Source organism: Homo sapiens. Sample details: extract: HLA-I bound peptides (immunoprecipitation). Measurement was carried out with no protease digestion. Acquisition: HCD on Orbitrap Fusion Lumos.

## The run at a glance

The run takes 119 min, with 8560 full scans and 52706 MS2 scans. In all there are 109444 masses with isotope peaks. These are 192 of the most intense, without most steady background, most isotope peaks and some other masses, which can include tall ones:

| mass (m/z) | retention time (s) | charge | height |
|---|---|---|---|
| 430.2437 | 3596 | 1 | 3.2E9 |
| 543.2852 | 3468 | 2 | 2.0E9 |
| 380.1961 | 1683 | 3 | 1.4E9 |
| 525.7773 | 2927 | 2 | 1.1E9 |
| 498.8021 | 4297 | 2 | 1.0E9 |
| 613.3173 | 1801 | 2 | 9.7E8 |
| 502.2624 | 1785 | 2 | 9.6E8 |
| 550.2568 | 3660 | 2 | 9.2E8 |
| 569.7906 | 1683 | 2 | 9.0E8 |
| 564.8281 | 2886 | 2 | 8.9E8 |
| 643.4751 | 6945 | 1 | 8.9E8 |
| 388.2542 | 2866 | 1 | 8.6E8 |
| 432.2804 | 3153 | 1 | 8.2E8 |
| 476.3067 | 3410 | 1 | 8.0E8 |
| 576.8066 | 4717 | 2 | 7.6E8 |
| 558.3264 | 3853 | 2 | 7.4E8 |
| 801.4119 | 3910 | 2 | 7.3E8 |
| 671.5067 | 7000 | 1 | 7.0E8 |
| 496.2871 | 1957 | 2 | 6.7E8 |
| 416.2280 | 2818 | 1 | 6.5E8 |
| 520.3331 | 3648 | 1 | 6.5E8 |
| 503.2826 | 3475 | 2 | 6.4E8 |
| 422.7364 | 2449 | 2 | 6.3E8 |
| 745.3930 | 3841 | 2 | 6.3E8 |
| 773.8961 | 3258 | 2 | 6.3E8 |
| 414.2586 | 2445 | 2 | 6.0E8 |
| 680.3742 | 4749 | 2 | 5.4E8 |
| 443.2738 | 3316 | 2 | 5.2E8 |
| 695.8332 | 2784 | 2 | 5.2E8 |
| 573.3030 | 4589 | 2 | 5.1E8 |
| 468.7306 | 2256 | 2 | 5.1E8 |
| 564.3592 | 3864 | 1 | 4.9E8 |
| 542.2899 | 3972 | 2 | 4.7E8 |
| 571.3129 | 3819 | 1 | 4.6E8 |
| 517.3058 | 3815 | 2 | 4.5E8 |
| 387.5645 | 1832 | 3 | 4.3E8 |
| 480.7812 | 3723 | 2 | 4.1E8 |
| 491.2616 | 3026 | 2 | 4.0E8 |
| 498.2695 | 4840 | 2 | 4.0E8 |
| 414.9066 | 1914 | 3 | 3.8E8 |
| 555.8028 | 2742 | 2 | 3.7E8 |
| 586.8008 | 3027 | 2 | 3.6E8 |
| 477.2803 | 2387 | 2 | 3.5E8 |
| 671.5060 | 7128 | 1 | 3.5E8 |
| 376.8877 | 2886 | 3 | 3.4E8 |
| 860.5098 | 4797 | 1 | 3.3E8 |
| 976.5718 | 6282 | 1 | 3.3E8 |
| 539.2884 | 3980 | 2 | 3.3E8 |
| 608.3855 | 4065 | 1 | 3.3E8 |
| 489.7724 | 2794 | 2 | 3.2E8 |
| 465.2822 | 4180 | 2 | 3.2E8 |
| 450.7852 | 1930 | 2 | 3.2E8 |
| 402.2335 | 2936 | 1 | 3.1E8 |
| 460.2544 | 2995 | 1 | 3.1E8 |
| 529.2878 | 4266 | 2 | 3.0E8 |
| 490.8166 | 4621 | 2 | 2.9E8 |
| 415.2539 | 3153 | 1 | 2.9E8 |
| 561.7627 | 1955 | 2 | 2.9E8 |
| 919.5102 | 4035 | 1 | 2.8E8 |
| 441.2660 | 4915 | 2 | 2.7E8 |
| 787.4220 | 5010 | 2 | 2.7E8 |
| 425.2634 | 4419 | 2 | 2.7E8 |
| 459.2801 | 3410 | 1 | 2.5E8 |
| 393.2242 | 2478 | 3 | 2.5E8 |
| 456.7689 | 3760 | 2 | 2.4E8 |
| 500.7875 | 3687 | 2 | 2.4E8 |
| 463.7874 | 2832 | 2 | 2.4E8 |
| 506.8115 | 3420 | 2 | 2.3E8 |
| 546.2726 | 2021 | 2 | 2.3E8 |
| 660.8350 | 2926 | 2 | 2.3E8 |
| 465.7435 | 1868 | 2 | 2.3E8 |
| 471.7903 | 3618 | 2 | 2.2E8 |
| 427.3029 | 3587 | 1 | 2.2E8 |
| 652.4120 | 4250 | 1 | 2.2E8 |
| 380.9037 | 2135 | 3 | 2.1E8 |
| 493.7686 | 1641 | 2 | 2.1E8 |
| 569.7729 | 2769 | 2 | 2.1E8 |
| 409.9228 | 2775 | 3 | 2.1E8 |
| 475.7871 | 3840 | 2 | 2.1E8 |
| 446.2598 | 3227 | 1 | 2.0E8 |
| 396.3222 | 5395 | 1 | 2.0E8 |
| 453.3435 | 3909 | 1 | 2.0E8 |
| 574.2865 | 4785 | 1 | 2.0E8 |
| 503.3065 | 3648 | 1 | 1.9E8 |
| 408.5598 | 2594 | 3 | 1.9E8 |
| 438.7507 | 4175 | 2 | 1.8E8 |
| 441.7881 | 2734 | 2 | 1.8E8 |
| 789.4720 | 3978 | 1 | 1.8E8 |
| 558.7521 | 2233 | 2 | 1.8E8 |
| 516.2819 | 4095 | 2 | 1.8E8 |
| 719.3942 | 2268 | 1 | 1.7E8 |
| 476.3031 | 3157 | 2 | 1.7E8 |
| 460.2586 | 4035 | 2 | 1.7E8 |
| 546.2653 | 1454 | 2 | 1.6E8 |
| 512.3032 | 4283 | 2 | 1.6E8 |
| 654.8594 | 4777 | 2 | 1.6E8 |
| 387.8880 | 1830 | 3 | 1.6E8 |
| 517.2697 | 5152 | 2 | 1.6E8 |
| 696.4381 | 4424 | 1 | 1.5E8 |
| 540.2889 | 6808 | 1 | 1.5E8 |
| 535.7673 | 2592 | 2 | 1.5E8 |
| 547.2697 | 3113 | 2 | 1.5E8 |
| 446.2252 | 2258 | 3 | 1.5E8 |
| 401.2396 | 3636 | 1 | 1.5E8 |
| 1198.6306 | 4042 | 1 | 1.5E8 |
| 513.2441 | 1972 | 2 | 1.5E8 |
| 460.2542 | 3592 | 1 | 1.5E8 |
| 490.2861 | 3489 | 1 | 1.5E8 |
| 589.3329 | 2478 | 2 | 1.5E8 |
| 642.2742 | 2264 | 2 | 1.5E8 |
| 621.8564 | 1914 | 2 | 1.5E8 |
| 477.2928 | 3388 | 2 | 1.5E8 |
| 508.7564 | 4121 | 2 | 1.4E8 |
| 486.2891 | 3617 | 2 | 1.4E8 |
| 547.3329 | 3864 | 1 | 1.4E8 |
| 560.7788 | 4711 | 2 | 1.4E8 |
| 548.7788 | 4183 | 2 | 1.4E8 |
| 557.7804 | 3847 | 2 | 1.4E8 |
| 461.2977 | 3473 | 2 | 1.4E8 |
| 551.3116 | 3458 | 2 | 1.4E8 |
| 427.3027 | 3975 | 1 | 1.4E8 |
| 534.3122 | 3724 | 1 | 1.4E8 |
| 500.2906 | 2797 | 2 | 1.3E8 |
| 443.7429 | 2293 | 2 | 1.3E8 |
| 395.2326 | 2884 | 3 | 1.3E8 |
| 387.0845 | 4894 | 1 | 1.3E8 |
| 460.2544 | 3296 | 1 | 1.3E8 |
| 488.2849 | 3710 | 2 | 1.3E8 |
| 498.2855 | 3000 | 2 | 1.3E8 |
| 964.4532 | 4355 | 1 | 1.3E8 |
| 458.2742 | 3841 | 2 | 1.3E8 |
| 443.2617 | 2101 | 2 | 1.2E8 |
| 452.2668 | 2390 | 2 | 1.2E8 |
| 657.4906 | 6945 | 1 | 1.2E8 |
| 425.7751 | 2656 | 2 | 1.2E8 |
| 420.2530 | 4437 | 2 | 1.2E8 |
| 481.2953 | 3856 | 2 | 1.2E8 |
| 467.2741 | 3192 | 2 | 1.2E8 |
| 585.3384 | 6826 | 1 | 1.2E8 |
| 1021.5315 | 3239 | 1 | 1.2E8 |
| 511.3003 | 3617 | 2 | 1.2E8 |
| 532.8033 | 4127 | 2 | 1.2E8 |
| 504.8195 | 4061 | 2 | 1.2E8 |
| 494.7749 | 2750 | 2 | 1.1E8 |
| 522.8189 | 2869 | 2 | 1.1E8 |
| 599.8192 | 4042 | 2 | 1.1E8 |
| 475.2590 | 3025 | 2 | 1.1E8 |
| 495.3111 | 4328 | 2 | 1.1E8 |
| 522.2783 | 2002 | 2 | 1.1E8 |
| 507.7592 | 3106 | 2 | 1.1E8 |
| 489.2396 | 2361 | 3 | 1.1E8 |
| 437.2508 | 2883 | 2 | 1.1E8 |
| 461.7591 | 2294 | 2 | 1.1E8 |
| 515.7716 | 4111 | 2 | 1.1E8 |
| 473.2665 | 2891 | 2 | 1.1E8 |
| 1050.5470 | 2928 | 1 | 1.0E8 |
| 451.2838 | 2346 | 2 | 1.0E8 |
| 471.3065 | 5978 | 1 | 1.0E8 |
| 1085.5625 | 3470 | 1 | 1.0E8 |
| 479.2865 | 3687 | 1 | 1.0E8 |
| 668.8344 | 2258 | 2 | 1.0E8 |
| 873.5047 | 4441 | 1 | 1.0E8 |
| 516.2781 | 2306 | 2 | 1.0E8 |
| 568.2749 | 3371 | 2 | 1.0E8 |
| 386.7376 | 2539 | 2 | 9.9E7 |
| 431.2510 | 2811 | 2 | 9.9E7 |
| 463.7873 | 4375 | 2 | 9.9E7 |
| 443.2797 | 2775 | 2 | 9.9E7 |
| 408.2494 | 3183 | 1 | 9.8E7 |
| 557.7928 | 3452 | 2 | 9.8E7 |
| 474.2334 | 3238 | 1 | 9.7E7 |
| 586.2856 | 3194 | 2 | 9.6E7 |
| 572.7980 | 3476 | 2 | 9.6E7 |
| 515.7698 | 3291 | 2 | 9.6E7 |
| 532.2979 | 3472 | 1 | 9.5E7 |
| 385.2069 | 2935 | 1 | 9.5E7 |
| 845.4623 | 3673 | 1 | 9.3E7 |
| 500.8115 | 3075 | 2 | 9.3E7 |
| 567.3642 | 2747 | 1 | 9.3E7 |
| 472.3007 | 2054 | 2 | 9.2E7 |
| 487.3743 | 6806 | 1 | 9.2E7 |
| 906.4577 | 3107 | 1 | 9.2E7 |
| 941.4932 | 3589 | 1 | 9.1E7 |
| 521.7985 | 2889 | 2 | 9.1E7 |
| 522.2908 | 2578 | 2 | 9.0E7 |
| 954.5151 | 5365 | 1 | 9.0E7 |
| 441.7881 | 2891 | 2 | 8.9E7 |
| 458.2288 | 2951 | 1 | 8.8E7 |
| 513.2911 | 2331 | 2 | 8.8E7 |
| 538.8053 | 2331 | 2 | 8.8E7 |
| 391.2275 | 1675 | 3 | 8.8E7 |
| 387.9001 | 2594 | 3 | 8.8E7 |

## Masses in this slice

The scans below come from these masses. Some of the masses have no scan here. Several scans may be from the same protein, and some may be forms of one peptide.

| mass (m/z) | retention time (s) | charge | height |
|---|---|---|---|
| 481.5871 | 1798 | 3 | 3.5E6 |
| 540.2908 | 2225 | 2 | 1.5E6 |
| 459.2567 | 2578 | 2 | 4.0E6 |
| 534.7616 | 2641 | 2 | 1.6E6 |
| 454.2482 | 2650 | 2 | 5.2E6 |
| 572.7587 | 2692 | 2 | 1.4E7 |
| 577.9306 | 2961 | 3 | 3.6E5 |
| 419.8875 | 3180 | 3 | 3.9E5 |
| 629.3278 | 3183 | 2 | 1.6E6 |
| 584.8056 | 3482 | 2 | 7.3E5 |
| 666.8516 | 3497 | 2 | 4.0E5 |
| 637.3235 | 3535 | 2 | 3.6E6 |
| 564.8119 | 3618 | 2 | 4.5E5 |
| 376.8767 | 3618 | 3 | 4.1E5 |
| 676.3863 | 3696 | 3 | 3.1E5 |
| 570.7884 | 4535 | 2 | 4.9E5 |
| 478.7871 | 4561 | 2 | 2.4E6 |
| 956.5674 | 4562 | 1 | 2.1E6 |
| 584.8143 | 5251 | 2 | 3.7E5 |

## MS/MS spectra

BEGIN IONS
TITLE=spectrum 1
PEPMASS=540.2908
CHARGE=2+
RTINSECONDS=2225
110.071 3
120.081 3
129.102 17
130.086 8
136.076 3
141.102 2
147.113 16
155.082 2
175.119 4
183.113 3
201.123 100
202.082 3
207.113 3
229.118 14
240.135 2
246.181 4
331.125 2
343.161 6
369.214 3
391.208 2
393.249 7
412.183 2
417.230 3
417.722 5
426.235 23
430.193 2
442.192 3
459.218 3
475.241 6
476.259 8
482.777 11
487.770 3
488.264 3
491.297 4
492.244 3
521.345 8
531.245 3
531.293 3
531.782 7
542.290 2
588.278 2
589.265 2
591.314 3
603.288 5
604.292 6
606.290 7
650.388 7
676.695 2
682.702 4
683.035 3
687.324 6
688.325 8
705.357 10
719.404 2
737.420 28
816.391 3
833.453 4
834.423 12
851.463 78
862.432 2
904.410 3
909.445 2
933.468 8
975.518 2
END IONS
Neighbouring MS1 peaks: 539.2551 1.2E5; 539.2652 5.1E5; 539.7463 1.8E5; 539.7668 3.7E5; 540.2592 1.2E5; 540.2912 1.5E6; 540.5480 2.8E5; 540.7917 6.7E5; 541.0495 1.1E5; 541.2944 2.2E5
Likeliest peptide: DINSEKFVK
Probability: 99%
Peak identities:
147.113  y1
246.181  y2
393.249  y3
521.345  y4
650.388  y5
737.420  y6
369.214  y6++
851.463  y7
426.235  y7++
482.777  y8++
229.118  b2
343.161  b3
430.193  b4
687.324  b6
933.468  b8
129.102  y1-H2O
130.086  y1-NH3
719.404  y6-H2O
833.453  y7-H2O
417.230  y7-H2O++
417.722  y7-NH3++
412.183  b4-H2O
816.391  b7-H2O
201.123  a2
531.782  p-NH3++
202.082  internal NS
331.125  internal NSE
459.218  internal NSEK
492.244  internal SEKF
120.081  immonium F

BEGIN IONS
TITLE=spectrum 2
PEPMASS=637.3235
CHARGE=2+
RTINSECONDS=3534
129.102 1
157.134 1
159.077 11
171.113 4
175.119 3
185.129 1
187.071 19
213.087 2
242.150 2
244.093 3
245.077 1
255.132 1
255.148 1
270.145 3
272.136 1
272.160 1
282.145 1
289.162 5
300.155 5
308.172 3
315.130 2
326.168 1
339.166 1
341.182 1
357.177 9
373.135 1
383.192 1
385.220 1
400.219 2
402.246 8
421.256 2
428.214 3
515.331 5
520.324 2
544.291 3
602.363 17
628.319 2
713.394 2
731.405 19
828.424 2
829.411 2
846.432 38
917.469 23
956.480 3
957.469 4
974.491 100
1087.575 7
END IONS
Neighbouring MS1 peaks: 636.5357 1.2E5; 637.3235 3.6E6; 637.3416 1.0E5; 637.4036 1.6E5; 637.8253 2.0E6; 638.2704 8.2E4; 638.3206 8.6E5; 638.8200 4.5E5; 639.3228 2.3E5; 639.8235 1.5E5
Likeliest peptide: DALGADESLLNR
Probability: 99%
Peak identities:
175.119  y1
289.162  y2
402.246  y3
515.331  y4
602.363  y5
731.405  y6
846.432  y7
917.469  y8
974.491  y9
1087.575  y10
544.291  y10++
187.071  b2
300.155  b3
357.177  b4
428.214  b5
272.136  y2-NH3
385.220  y3-NH3
713.394  y6-H2O
828.424  y7-H2O
829.411  y7-NH3
956.480  y9-H2O
957.469  y9-NH3
282.145  b3-H2O
339.166  b4-H2O
159.077  a2
272.160  a3
400.219  a5
628.319  p-H2O++
157.134  internal AL-CO
171.113  internal LG
185.129  internal AL
242.150  internal ALG
244.093  internal GAD
245.077  internal DE
373.135  internal GADE

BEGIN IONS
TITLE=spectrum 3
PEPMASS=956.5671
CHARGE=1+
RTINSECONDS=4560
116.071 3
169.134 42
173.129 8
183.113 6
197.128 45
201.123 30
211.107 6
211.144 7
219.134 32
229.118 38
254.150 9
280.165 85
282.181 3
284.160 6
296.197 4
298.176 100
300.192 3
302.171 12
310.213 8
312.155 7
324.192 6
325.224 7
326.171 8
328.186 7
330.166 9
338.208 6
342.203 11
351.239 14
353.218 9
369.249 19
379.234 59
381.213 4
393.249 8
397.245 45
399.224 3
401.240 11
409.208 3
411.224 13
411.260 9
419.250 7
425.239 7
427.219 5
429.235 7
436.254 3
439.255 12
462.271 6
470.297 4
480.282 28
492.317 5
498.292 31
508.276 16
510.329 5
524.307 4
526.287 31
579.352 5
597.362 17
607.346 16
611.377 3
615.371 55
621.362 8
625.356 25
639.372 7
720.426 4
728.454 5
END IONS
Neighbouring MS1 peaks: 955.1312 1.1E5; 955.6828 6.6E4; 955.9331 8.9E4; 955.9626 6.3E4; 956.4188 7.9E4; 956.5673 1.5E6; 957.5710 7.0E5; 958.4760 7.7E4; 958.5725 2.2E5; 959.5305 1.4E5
Likeliest peptide: EVIPVTVTV
Probability: 98%
Peak identities:
219.134  y2
419.250  y4
615.371  y6
728.454  y7
229.118  b2
342.203  b3
439.255  b4
639.372  b6
300.192  y3-H2O
401.240  y4-H2O
597.362  y6-H2O
621.362  b6-H2O
720.426  b7-H2O
201.123  a2
411.260  a4
611.377  a6
280.165  internal PVT-H2O
284.160  internal TVT-H2O
298.176  internal PVT
302.171  internal TVT
310.213  internal VIP
397.245  internal PVTV
498.292  internal PVTVT

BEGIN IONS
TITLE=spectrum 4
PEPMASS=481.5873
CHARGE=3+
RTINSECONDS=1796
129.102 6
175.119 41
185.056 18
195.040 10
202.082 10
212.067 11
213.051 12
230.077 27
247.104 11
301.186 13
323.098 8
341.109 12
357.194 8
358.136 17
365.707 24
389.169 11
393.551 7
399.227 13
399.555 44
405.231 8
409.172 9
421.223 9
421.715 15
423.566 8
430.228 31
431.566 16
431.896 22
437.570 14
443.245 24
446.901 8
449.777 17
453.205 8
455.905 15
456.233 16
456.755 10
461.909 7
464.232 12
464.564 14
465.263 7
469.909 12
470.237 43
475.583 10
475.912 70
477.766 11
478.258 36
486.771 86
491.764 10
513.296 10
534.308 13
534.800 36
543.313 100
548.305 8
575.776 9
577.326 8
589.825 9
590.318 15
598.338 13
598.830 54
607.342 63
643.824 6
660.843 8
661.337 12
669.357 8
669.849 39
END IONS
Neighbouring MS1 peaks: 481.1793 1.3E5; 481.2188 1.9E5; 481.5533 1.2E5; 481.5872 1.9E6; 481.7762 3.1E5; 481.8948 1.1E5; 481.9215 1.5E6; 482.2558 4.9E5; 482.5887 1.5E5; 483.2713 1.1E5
Likeliest peptide: DNQLLEERNRR
Probability: 99%
Peak identities:
175.119  y1
301.186  y4++
365.707  y5++
430.228  y6++
486.771  y7++
543.313  y8++
607.342  y9++
405.231  y9+++
443.245  y10+++
230.077  b2
358.136  b3
357.194  y5-NH3++
421.223  y6-H2O++
421.715  y6-NH3++
477.766  y7-H2O++
478.258  y7-NH3++
534.308  y8-H2O++
534.800  y8-NH3++
598.338  y9-H2O++
598.830  y9-NH3++
212.067  b2-H2O
213.051  b2-NH3
341.109  b3-NH3
453.205  b4-H2O
202.082  a2
475.583  p-H2O+++
475.912  p-NH3+++

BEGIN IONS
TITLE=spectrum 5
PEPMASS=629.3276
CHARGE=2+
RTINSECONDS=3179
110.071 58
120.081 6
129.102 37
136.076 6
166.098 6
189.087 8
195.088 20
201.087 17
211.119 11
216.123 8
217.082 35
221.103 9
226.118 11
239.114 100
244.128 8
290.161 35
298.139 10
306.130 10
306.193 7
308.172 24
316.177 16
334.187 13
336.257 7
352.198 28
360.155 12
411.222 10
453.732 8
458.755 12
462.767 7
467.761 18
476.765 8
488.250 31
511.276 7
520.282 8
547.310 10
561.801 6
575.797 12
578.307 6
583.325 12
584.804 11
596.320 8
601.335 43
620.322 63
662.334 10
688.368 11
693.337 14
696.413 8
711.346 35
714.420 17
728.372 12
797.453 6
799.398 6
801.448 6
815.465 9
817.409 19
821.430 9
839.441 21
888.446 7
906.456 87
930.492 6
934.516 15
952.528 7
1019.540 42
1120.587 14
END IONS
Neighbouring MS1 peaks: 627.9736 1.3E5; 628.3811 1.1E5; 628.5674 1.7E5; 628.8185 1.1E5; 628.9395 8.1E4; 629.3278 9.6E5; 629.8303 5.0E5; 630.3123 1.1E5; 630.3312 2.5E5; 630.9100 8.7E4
Likeliest peptide: HTLPFDKISEA
Probability: 99%
Peak identities:
306.130  y3
547.310  y5
662.334  y6
906.456  y8
453.732  y8++
1019.540  y9
1120.587  y10
239.114  b2
352.198  b3
596.320  b5
711.346  b6
839.441  b7
952.528  b8
476.765  b8++
520.282  b9++
584.804  b10++
201.087  y2-H2O
888.446  y8-H2O
221.103  b2-H2O
334.187  b3-H2O
578.307  b5-H2O
693.337  b6-H2O
821.430  b7-H2O
411.222  b7-H2O++
934.516  b8-H2O
467.761  b8-H2O++
511.276  b9-H2O++
575.797  b10-H2O++
211.119  a2
620.322  p-H2O++
189.087  internal SE-CO
217.082  internal SE
244.128  internal DK
360.155  internal PFD
488.250  internal PFDK
601.335  internal PFDKI
688.368  internal PFDKIS
110.071  immonium H
120.081  immonium F

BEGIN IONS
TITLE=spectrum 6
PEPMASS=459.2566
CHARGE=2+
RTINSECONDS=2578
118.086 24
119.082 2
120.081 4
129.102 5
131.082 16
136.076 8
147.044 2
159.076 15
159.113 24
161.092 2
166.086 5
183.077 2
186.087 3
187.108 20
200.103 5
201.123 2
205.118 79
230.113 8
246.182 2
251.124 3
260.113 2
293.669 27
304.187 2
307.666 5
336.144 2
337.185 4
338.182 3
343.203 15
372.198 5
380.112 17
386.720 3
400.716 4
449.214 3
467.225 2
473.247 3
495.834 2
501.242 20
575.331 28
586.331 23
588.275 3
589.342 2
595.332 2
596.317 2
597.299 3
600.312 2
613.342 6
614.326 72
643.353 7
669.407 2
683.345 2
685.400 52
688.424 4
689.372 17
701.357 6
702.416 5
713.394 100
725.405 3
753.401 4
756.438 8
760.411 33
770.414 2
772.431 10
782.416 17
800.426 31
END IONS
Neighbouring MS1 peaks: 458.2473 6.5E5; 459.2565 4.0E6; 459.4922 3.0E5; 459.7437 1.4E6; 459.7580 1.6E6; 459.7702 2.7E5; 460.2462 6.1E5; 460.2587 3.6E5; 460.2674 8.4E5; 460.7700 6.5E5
Likeliest peptide: SQREIVSV
Probability: 99%
Peak identities:
118.086  y1
205.118  y2
304.187  y3
702.416  y6
372.198  b3
501.242  b4
251.124  b4++
614.326  b5
307.666  b5++
713.394  b6
800.426  b7
400.716  b7++
187.108  y2-H2O
596.317  b5-H2O
597.299  b5-NH3
782.416  b7-H2O
473.247  a4
586.331  a5
685.400  a6
772.431  a7
Another precursor seems to contribute: SAANPRGVF, 2+, precursor 459.74. Ions: b2 159.076, y1 166.086, b3 230.113, y5 575.331, y6 689.372, b8 753.401, y7 760.411

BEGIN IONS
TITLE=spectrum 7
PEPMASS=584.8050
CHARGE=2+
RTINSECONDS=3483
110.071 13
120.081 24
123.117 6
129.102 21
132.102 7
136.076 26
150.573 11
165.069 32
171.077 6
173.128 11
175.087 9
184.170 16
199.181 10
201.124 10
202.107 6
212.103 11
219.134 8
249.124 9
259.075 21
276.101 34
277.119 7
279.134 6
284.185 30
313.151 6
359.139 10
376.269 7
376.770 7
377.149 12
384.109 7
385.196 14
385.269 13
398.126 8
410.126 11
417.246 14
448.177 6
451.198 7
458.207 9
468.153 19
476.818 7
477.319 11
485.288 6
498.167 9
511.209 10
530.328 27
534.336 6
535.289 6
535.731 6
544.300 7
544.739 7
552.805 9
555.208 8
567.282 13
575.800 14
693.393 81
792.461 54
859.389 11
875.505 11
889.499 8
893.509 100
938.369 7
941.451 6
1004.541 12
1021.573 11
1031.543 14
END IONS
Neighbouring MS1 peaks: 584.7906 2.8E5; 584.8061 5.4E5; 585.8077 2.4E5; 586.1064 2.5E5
Likeliest peptide: M[Oxidation]QTVYLREI
Probability: 99%
Peak identities:
132.102  y1
417.246  y3
530.328  y4
693.393  y5
792.461  y6
893.509  y7
1021.573  y8
276.101  b2
377.149  b3
875.505  y7-H2O
1004.541  y8-NH3
212.103  b2-CH4SO
259.075  b2-NH3
313.151  b3-CH4SO
359.139  b3-H2O
458.207  b4-H2O
552.805  p-CH4SO++
575.800  p-H2O++
173.128  internal TV-CO
201.124  internal TV
136.076  immonium Y

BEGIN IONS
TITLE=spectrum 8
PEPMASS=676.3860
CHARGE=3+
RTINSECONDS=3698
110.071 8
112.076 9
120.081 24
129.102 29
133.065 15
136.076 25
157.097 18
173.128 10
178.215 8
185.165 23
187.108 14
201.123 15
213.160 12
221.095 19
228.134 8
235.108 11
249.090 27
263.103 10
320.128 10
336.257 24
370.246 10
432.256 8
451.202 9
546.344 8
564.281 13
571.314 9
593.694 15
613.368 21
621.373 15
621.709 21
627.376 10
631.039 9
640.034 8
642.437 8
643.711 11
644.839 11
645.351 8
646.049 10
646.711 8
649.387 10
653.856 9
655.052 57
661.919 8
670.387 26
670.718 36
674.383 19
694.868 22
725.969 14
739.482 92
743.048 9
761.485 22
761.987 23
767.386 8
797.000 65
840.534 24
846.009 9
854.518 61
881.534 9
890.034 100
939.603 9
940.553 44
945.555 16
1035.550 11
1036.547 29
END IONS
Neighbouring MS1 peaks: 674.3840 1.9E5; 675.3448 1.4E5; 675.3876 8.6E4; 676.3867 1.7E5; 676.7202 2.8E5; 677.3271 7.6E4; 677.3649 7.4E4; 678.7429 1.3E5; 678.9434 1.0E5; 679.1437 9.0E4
Likeliest peptide: M[Oxidation]TADAAKRLNVTPLARIVA
Probability: 99%
Peak identities:
642.437  y6
739.482  y7
370.246  y7++
840.534  y8
939.603  y9
661.919  y12++
725.969  y13++
761.485  y14++
797.000  y15++
854.518  y16++
890.034  y17++
593.694  y17+++
940.553  y18++
627.376  y18+++
249.090  b2
320.128  b3
644.839  b12++
846.009  y16-NH3++
881.534  y17-NH3++
221.095  a2
655.052  p-CH4SO+++
670.387  p-H2O+++
670.718  p-NH3+++
173.128  internal VT-CO
185.165  internal IV-CO
201.123  internal VT
213.160  internal IV
228.134  internal LN
761.987  y14++ 13C

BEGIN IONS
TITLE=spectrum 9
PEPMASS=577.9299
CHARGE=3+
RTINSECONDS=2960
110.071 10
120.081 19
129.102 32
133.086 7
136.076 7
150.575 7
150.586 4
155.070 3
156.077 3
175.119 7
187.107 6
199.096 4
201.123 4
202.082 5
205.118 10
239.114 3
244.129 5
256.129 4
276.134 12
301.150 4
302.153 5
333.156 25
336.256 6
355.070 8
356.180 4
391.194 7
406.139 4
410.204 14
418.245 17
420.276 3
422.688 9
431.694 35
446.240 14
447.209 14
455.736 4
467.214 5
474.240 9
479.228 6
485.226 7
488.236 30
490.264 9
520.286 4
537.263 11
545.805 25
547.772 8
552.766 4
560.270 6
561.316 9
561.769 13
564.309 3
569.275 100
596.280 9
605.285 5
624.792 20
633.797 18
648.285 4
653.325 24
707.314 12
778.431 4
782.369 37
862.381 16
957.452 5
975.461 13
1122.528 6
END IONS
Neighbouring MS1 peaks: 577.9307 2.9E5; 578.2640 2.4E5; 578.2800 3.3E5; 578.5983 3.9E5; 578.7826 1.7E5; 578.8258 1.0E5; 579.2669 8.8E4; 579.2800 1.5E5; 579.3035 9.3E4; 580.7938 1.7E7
Likeliest peptide: HTAHVGSGDLFSGM[Oxidation]NSV
Probability: 99%
Peak identities:
205.118  y2
239.114  b2
447.209  b4
302.153  b6++
862.381  b9
431.694  b9++
975.461  b10
488.236  b10++
1122.528  b11
561.769  b11++
605.285  b12++
633.797  b13++
707.314  b14++
187.107  y2-H2O
301.150  y3-H2O
422.688  b9-H2O++
957.452  b10-H2O
479.228  b10-H2O++
552.766  b11-H2O++
596.280  b12-H2O++
624.792  b13-H2O++
202.082  internal GSG
244.129  internal VGS
406.139  internal SGM[Oxidation]N
110.071  immonium H
120.081  immonium F

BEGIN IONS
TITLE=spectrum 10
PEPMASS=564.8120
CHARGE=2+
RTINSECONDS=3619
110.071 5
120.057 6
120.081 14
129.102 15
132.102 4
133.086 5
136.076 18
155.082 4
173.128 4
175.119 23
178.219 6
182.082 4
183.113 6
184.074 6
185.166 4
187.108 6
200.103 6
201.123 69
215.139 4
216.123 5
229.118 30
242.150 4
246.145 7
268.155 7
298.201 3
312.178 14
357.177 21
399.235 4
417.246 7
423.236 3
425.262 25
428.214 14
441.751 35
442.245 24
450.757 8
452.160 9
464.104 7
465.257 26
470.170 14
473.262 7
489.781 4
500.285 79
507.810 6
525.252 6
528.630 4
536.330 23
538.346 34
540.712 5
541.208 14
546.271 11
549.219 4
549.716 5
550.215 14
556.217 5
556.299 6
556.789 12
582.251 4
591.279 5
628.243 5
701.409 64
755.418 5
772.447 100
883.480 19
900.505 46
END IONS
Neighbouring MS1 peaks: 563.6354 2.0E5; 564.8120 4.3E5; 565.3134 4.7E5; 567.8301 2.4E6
Likeliest peptide: DLQAYILHR
Probability: 99%
Peak identities:
175.119  y1
312.178  y2
425.262  y3
538.346  y4
701.409  y5
772.447  y6
900.505  y7
450.757  y7++
229.118  b2
357.177  b3
428.214  b4
591.279  b5
755.418  y6-NH3
883.480  y7-NH3
442.245  y7-NH3++
201.123  a2
556.299  p-NH3++
200.103  internal QA
242.150  internal LQ
110.071  immonium H
136.076  immonium Y

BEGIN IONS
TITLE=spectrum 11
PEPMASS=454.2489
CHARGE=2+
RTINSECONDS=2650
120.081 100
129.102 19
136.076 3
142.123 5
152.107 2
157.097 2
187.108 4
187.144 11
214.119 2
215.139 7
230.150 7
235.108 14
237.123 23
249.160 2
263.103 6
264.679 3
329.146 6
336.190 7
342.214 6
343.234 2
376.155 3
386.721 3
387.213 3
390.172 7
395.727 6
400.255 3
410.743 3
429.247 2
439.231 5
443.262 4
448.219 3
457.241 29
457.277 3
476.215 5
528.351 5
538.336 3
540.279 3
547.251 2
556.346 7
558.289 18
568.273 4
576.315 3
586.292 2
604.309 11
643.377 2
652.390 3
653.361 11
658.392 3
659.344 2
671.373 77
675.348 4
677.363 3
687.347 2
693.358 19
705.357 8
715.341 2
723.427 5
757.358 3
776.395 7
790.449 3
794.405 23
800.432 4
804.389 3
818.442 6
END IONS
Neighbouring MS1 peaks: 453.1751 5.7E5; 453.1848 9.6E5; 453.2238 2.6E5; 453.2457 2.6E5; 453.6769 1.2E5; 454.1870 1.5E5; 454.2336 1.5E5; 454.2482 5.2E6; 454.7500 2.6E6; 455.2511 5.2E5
Likeliest peptide: LTKGGVDFA
Probability: 99%
Peak identities:
237.123  y2
693.358  y7
794.405  y8
215.139  b2
343.234  b3
400.255  b4
457.277  b5
556.346  b6
671.373  b7
336.190  b7++
818.442  b8
547.251  y6-H2O
675.348  y7-H2O
776.395  y8-H2O
538.336  b6-H2O
653.361  b7-H2O
800.432  b8-H2O
187.144  a2
528.351  a6
643.377  a7
790.449  a8
129.102  internal GV-CO
157.097  internal GV
214.119  internal GGV
230.150  internal TK
235.108  internal DF-CO
263.103  internal DF
329.146  internal GGVD
342.214  internal KGGV
120.081  immonium F

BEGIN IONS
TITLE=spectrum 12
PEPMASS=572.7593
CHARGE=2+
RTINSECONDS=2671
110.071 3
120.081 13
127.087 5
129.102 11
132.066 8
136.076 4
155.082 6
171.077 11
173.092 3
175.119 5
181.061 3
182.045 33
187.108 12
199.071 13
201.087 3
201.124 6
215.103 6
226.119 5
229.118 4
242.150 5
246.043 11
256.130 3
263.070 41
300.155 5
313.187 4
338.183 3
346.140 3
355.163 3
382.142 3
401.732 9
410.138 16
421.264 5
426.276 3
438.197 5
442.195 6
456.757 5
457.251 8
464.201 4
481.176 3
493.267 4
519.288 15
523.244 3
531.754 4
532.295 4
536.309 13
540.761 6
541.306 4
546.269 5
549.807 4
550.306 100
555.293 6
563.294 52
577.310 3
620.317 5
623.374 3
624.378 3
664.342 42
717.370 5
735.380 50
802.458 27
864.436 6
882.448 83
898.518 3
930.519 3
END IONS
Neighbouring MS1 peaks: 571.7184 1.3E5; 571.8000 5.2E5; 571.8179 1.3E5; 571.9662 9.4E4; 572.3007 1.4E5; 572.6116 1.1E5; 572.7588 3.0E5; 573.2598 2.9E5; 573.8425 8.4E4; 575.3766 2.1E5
Likeliest peptide: DM[Oxidation]FATPQYR
Probability: 99%
Peak identities:
175.119  y1
338.183  y2
563.294  y4
664.342  y5
735.380  y6
882.448  y7
263.070  b2
410.138  b3
481.176  b4
546.269  y4-NH3
717.370  y6-H2O
864.436  y7-H2O
199.071  b2-CH4SO
346.140  b3-CH4SO
382.142  a3
540.761  p-CH4SO++
155.082  internal AT-H2O
173.092  internal AT
226.119  internal PQ
120.081  immonium F
136.076  immonium Y

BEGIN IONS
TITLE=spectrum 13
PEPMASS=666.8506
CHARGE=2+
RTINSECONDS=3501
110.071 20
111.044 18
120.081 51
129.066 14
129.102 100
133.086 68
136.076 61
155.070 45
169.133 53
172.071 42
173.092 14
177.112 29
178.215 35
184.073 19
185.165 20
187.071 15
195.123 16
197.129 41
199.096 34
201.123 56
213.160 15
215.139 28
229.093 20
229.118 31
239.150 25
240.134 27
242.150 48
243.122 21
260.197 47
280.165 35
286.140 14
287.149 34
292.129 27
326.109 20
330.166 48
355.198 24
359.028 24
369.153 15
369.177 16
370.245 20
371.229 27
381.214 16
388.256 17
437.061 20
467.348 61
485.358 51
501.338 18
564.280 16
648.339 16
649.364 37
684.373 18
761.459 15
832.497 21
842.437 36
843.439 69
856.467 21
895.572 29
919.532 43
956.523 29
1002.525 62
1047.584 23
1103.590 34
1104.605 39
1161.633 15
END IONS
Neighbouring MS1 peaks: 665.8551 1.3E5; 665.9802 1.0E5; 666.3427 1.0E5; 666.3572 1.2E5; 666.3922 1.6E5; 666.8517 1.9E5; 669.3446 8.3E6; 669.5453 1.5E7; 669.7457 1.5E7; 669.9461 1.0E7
Likeliest peptide: NGGGGASAM[Oxidation]LIQKL
Probability: 99%
Peak identities:
260.197  y2
388.256  y3
501.338  y4
761.459  y6
832.497  y7
919.532  y8
1047.584  y10
1104.605  y11
1161.633  y12
172.071  b2
229.093  b3
370.245  y3-H2O
371.229  y3-NH3
326.109  b5-NH3

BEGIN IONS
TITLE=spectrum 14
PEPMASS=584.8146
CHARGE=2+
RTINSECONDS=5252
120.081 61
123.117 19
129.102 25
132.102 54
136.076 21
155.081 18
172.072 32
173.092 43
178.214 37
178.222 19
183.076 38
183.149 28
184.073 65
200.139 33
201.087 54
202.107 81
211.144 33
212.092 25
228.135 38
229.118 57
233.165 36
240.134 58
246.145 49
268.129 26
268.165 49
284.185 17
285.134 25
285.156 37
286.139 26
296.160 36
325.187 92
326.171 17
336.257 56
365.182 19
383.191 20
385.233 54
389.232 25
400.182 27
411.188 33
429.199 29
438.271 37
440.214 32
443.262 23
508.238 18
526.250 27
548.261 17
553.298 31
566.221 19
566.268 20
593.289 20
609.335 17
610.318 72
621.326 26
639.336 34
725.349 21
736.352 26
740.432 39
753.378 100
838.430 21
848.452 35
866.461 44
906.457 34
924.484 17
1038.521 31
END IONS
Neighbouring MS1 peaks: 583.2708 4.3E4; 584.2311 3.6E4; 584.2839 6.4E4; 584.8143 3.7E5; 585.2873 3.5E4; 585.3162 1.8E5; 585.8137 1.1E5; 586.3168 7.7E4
Likeliest peptide: EAIDPLNLGNI
Probability: 99%
Peak identities:
132.102  y1
246.145  y2
740.432  y7
201.087  b2
429.199  b4
526.250  b5
639.336  b6
753.378  b7
866.461  b8
228.135  y2-H2O
229.118  y2-NH3
285.156  y3-H2O
286.139  y3-NH3
838.430  y8-NH3
183.076  b2-H2O
296.160  b3-H2O
411.188  b4-H2O
508.238  b5-H2O
621.326  b6-H2O
736.352  b7-NH3
848.452  b8-H2O
906.457  b9-NH3
173.092  a2
325.187  internal PLN
326.171  internal IDP
438.271  internal PLNL
440.214  internal DPLN
609.335  internal PLNLGN

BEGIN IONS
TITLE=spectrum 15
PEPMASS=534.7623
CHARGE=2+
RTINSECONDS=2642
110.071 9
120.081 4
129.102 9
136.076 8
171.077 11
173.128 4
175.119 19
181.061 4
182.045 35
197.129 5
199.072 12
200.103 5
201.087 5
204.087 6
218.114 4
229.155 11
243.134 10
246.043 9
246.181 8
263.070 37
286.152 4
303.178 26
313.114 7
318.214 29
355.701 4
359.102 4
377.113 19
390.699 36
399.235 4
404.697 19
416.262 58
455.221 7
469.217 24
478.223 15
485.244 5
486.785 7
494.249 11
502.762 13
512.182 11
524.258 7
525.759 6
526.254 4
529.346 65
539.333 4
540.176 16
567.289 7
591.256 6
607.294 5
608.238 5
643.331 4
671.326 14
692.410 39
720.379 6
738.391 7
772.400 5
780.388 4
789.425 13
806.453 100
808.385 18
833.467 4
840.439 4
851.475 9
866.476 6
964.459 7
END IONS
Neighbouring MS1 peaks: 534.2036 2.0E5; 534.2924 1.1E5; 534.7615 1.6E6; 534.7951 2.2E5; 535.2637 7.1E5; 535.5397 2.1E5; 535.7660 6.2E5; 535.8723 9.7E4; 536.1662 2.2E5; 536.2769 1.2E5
Likeliest peptide: DM[Oxidation]NYIIQR
Probability: 99%
Peak identities:
175.119  y1
303.178  y2
416.262  y3
529.346  y4
692.410  y5
806.453  y6
263.070  b2
377.113  b3
540.176  b4
286.152  y2-NH3
399.235  y3-NH3
789.425  y6-NH3
199.072  b2-CH4SO
313.114  b3-CH4SO
359.102  b3-H2O
512.182  a4
502.762  p-CH4SO++
525.759  p-H2O++
136.076  immonium Y

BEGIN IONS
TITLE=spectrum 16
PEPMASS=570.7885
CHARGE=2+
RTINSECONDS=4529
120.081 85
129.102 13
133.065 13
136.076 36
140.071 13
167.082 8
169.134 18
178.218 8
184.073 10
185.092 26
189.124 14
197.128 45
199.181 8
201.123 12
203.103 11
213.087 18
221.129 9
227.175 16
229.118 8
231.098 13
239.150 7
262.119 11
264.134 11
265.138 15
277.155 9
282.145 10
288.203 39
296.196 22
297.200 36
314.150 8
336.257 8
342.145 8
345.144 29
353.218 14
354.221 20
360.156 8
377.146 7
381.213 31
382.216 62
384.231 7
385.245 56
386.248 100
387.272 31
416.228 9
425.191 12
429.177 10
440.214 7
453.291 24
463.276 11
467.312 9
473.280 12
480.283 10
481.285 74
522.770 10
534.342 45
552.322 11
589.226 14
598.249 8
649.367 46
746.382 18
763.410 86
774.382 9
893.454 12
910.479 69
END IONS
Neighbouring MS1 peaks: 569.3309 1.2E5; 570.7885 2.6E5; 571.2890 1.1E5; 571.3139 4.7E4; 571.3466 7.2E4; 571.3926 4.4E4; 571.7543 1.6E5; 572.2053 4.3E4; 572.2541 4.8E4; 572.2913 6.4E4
Likeliest peptide: ETFNDFVRL
Probability: 99%
Peak identities:
288.203  y2
387.272  y3
534.342  y4
649.367  y5
763.410  y6
910.479  y7
231.098  b2
746.382  y6-NH3
893.454  y7-NH3
213.087  b2-H2O
360.156  b3-H2O
589.226  b5-H2O
203.103  a2
377.146  internal FND
120.081  immonium F

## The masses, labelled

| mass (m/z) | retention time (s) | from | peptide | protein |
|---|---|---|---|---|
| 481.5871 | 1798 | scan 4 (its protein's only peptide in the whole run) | DNQLLEERNRR | PWWP3A (rests on one peptide) |
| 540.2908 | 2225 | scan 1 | DINSEKFVK | ADH4 |
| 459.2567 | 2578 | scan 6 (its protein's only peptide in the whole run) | SQREIVSV | GOLGA1 (rests on one peptide) |
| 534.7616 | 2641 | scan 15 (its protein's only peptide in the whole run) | DM[Oxidation]NYIIQR | SAP30BP (rests on one peptide) |
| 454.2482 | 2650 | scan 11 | LTKGGVDFA | ADH4 |
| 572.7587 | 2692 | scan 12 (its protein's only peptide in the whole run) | DM[Oxidation]FATPQYR | ADIPOR2 (rests on one peptide) |
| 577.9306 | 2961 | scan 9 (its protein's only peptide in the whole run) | HTAHVGSGDLFSGM[Oxidation]NSV | CDC42SE2 (rests on one peptide) |
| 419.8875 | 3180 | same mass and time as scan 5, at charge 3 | HTLPFDKISEA | ADH4 |
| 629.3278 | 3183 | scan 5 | HTLPFDKISEA | ADH4 |
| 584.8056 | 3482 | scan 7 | M[Oxidation]QTVYLREI | ORC5 |
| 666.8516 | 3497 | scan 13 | NGGGGASAM[Oxidation]LIQKL | ACAT1 |
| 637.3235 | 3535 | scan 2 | DALGADESLLNR | PPP6R1 |
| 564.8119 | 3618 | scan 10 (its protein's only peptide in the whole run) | DLQAYILHR | TANC2 (rests on one peptide) |
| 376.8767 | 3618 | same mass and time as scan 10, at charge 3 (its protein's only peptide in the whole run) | DLQAYILHR | TANC2 (rests on one peptide) |
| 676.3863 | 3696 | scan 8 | M[Oxidation]TADAAKRLNVTPLARIVA | ACAT1 |
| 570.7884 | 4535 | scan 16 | ETFNDFVRL | ORC5 |
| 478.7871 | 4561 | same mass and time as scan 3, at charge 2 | EVIPVTVTV | ACAT1 |
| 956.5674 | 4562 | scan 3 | EVIPVTVTV | ACAT1 |
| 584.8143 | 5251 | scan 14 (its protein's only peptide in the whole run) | EAIDPLNLGNI | L3MBTL2 (rests on one peptide) |

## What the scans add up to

- Scans 1, 5 and 11: 3 peptides of All-trans-retinol dehydrogenase [NAD(+)] ADH4 (ADH4, P08319). These scans cover residues 229-237, 263-271 and 354-364 of its 380 residues.
- Scans 3, 8 and 13: 3 peptides of Acetyl-CoA acetyltransferase, mitochondrial (ACAT1, P24752). These scans cover residues 234-242, 296-314 and 414-427 of its 427 residues.
- Scans 7 and 16: 2 peptides of Origin recognition complex subunit 5 (ORC5, O43913). These scans cover residues 97-105 and 265-273 of its 435 residues.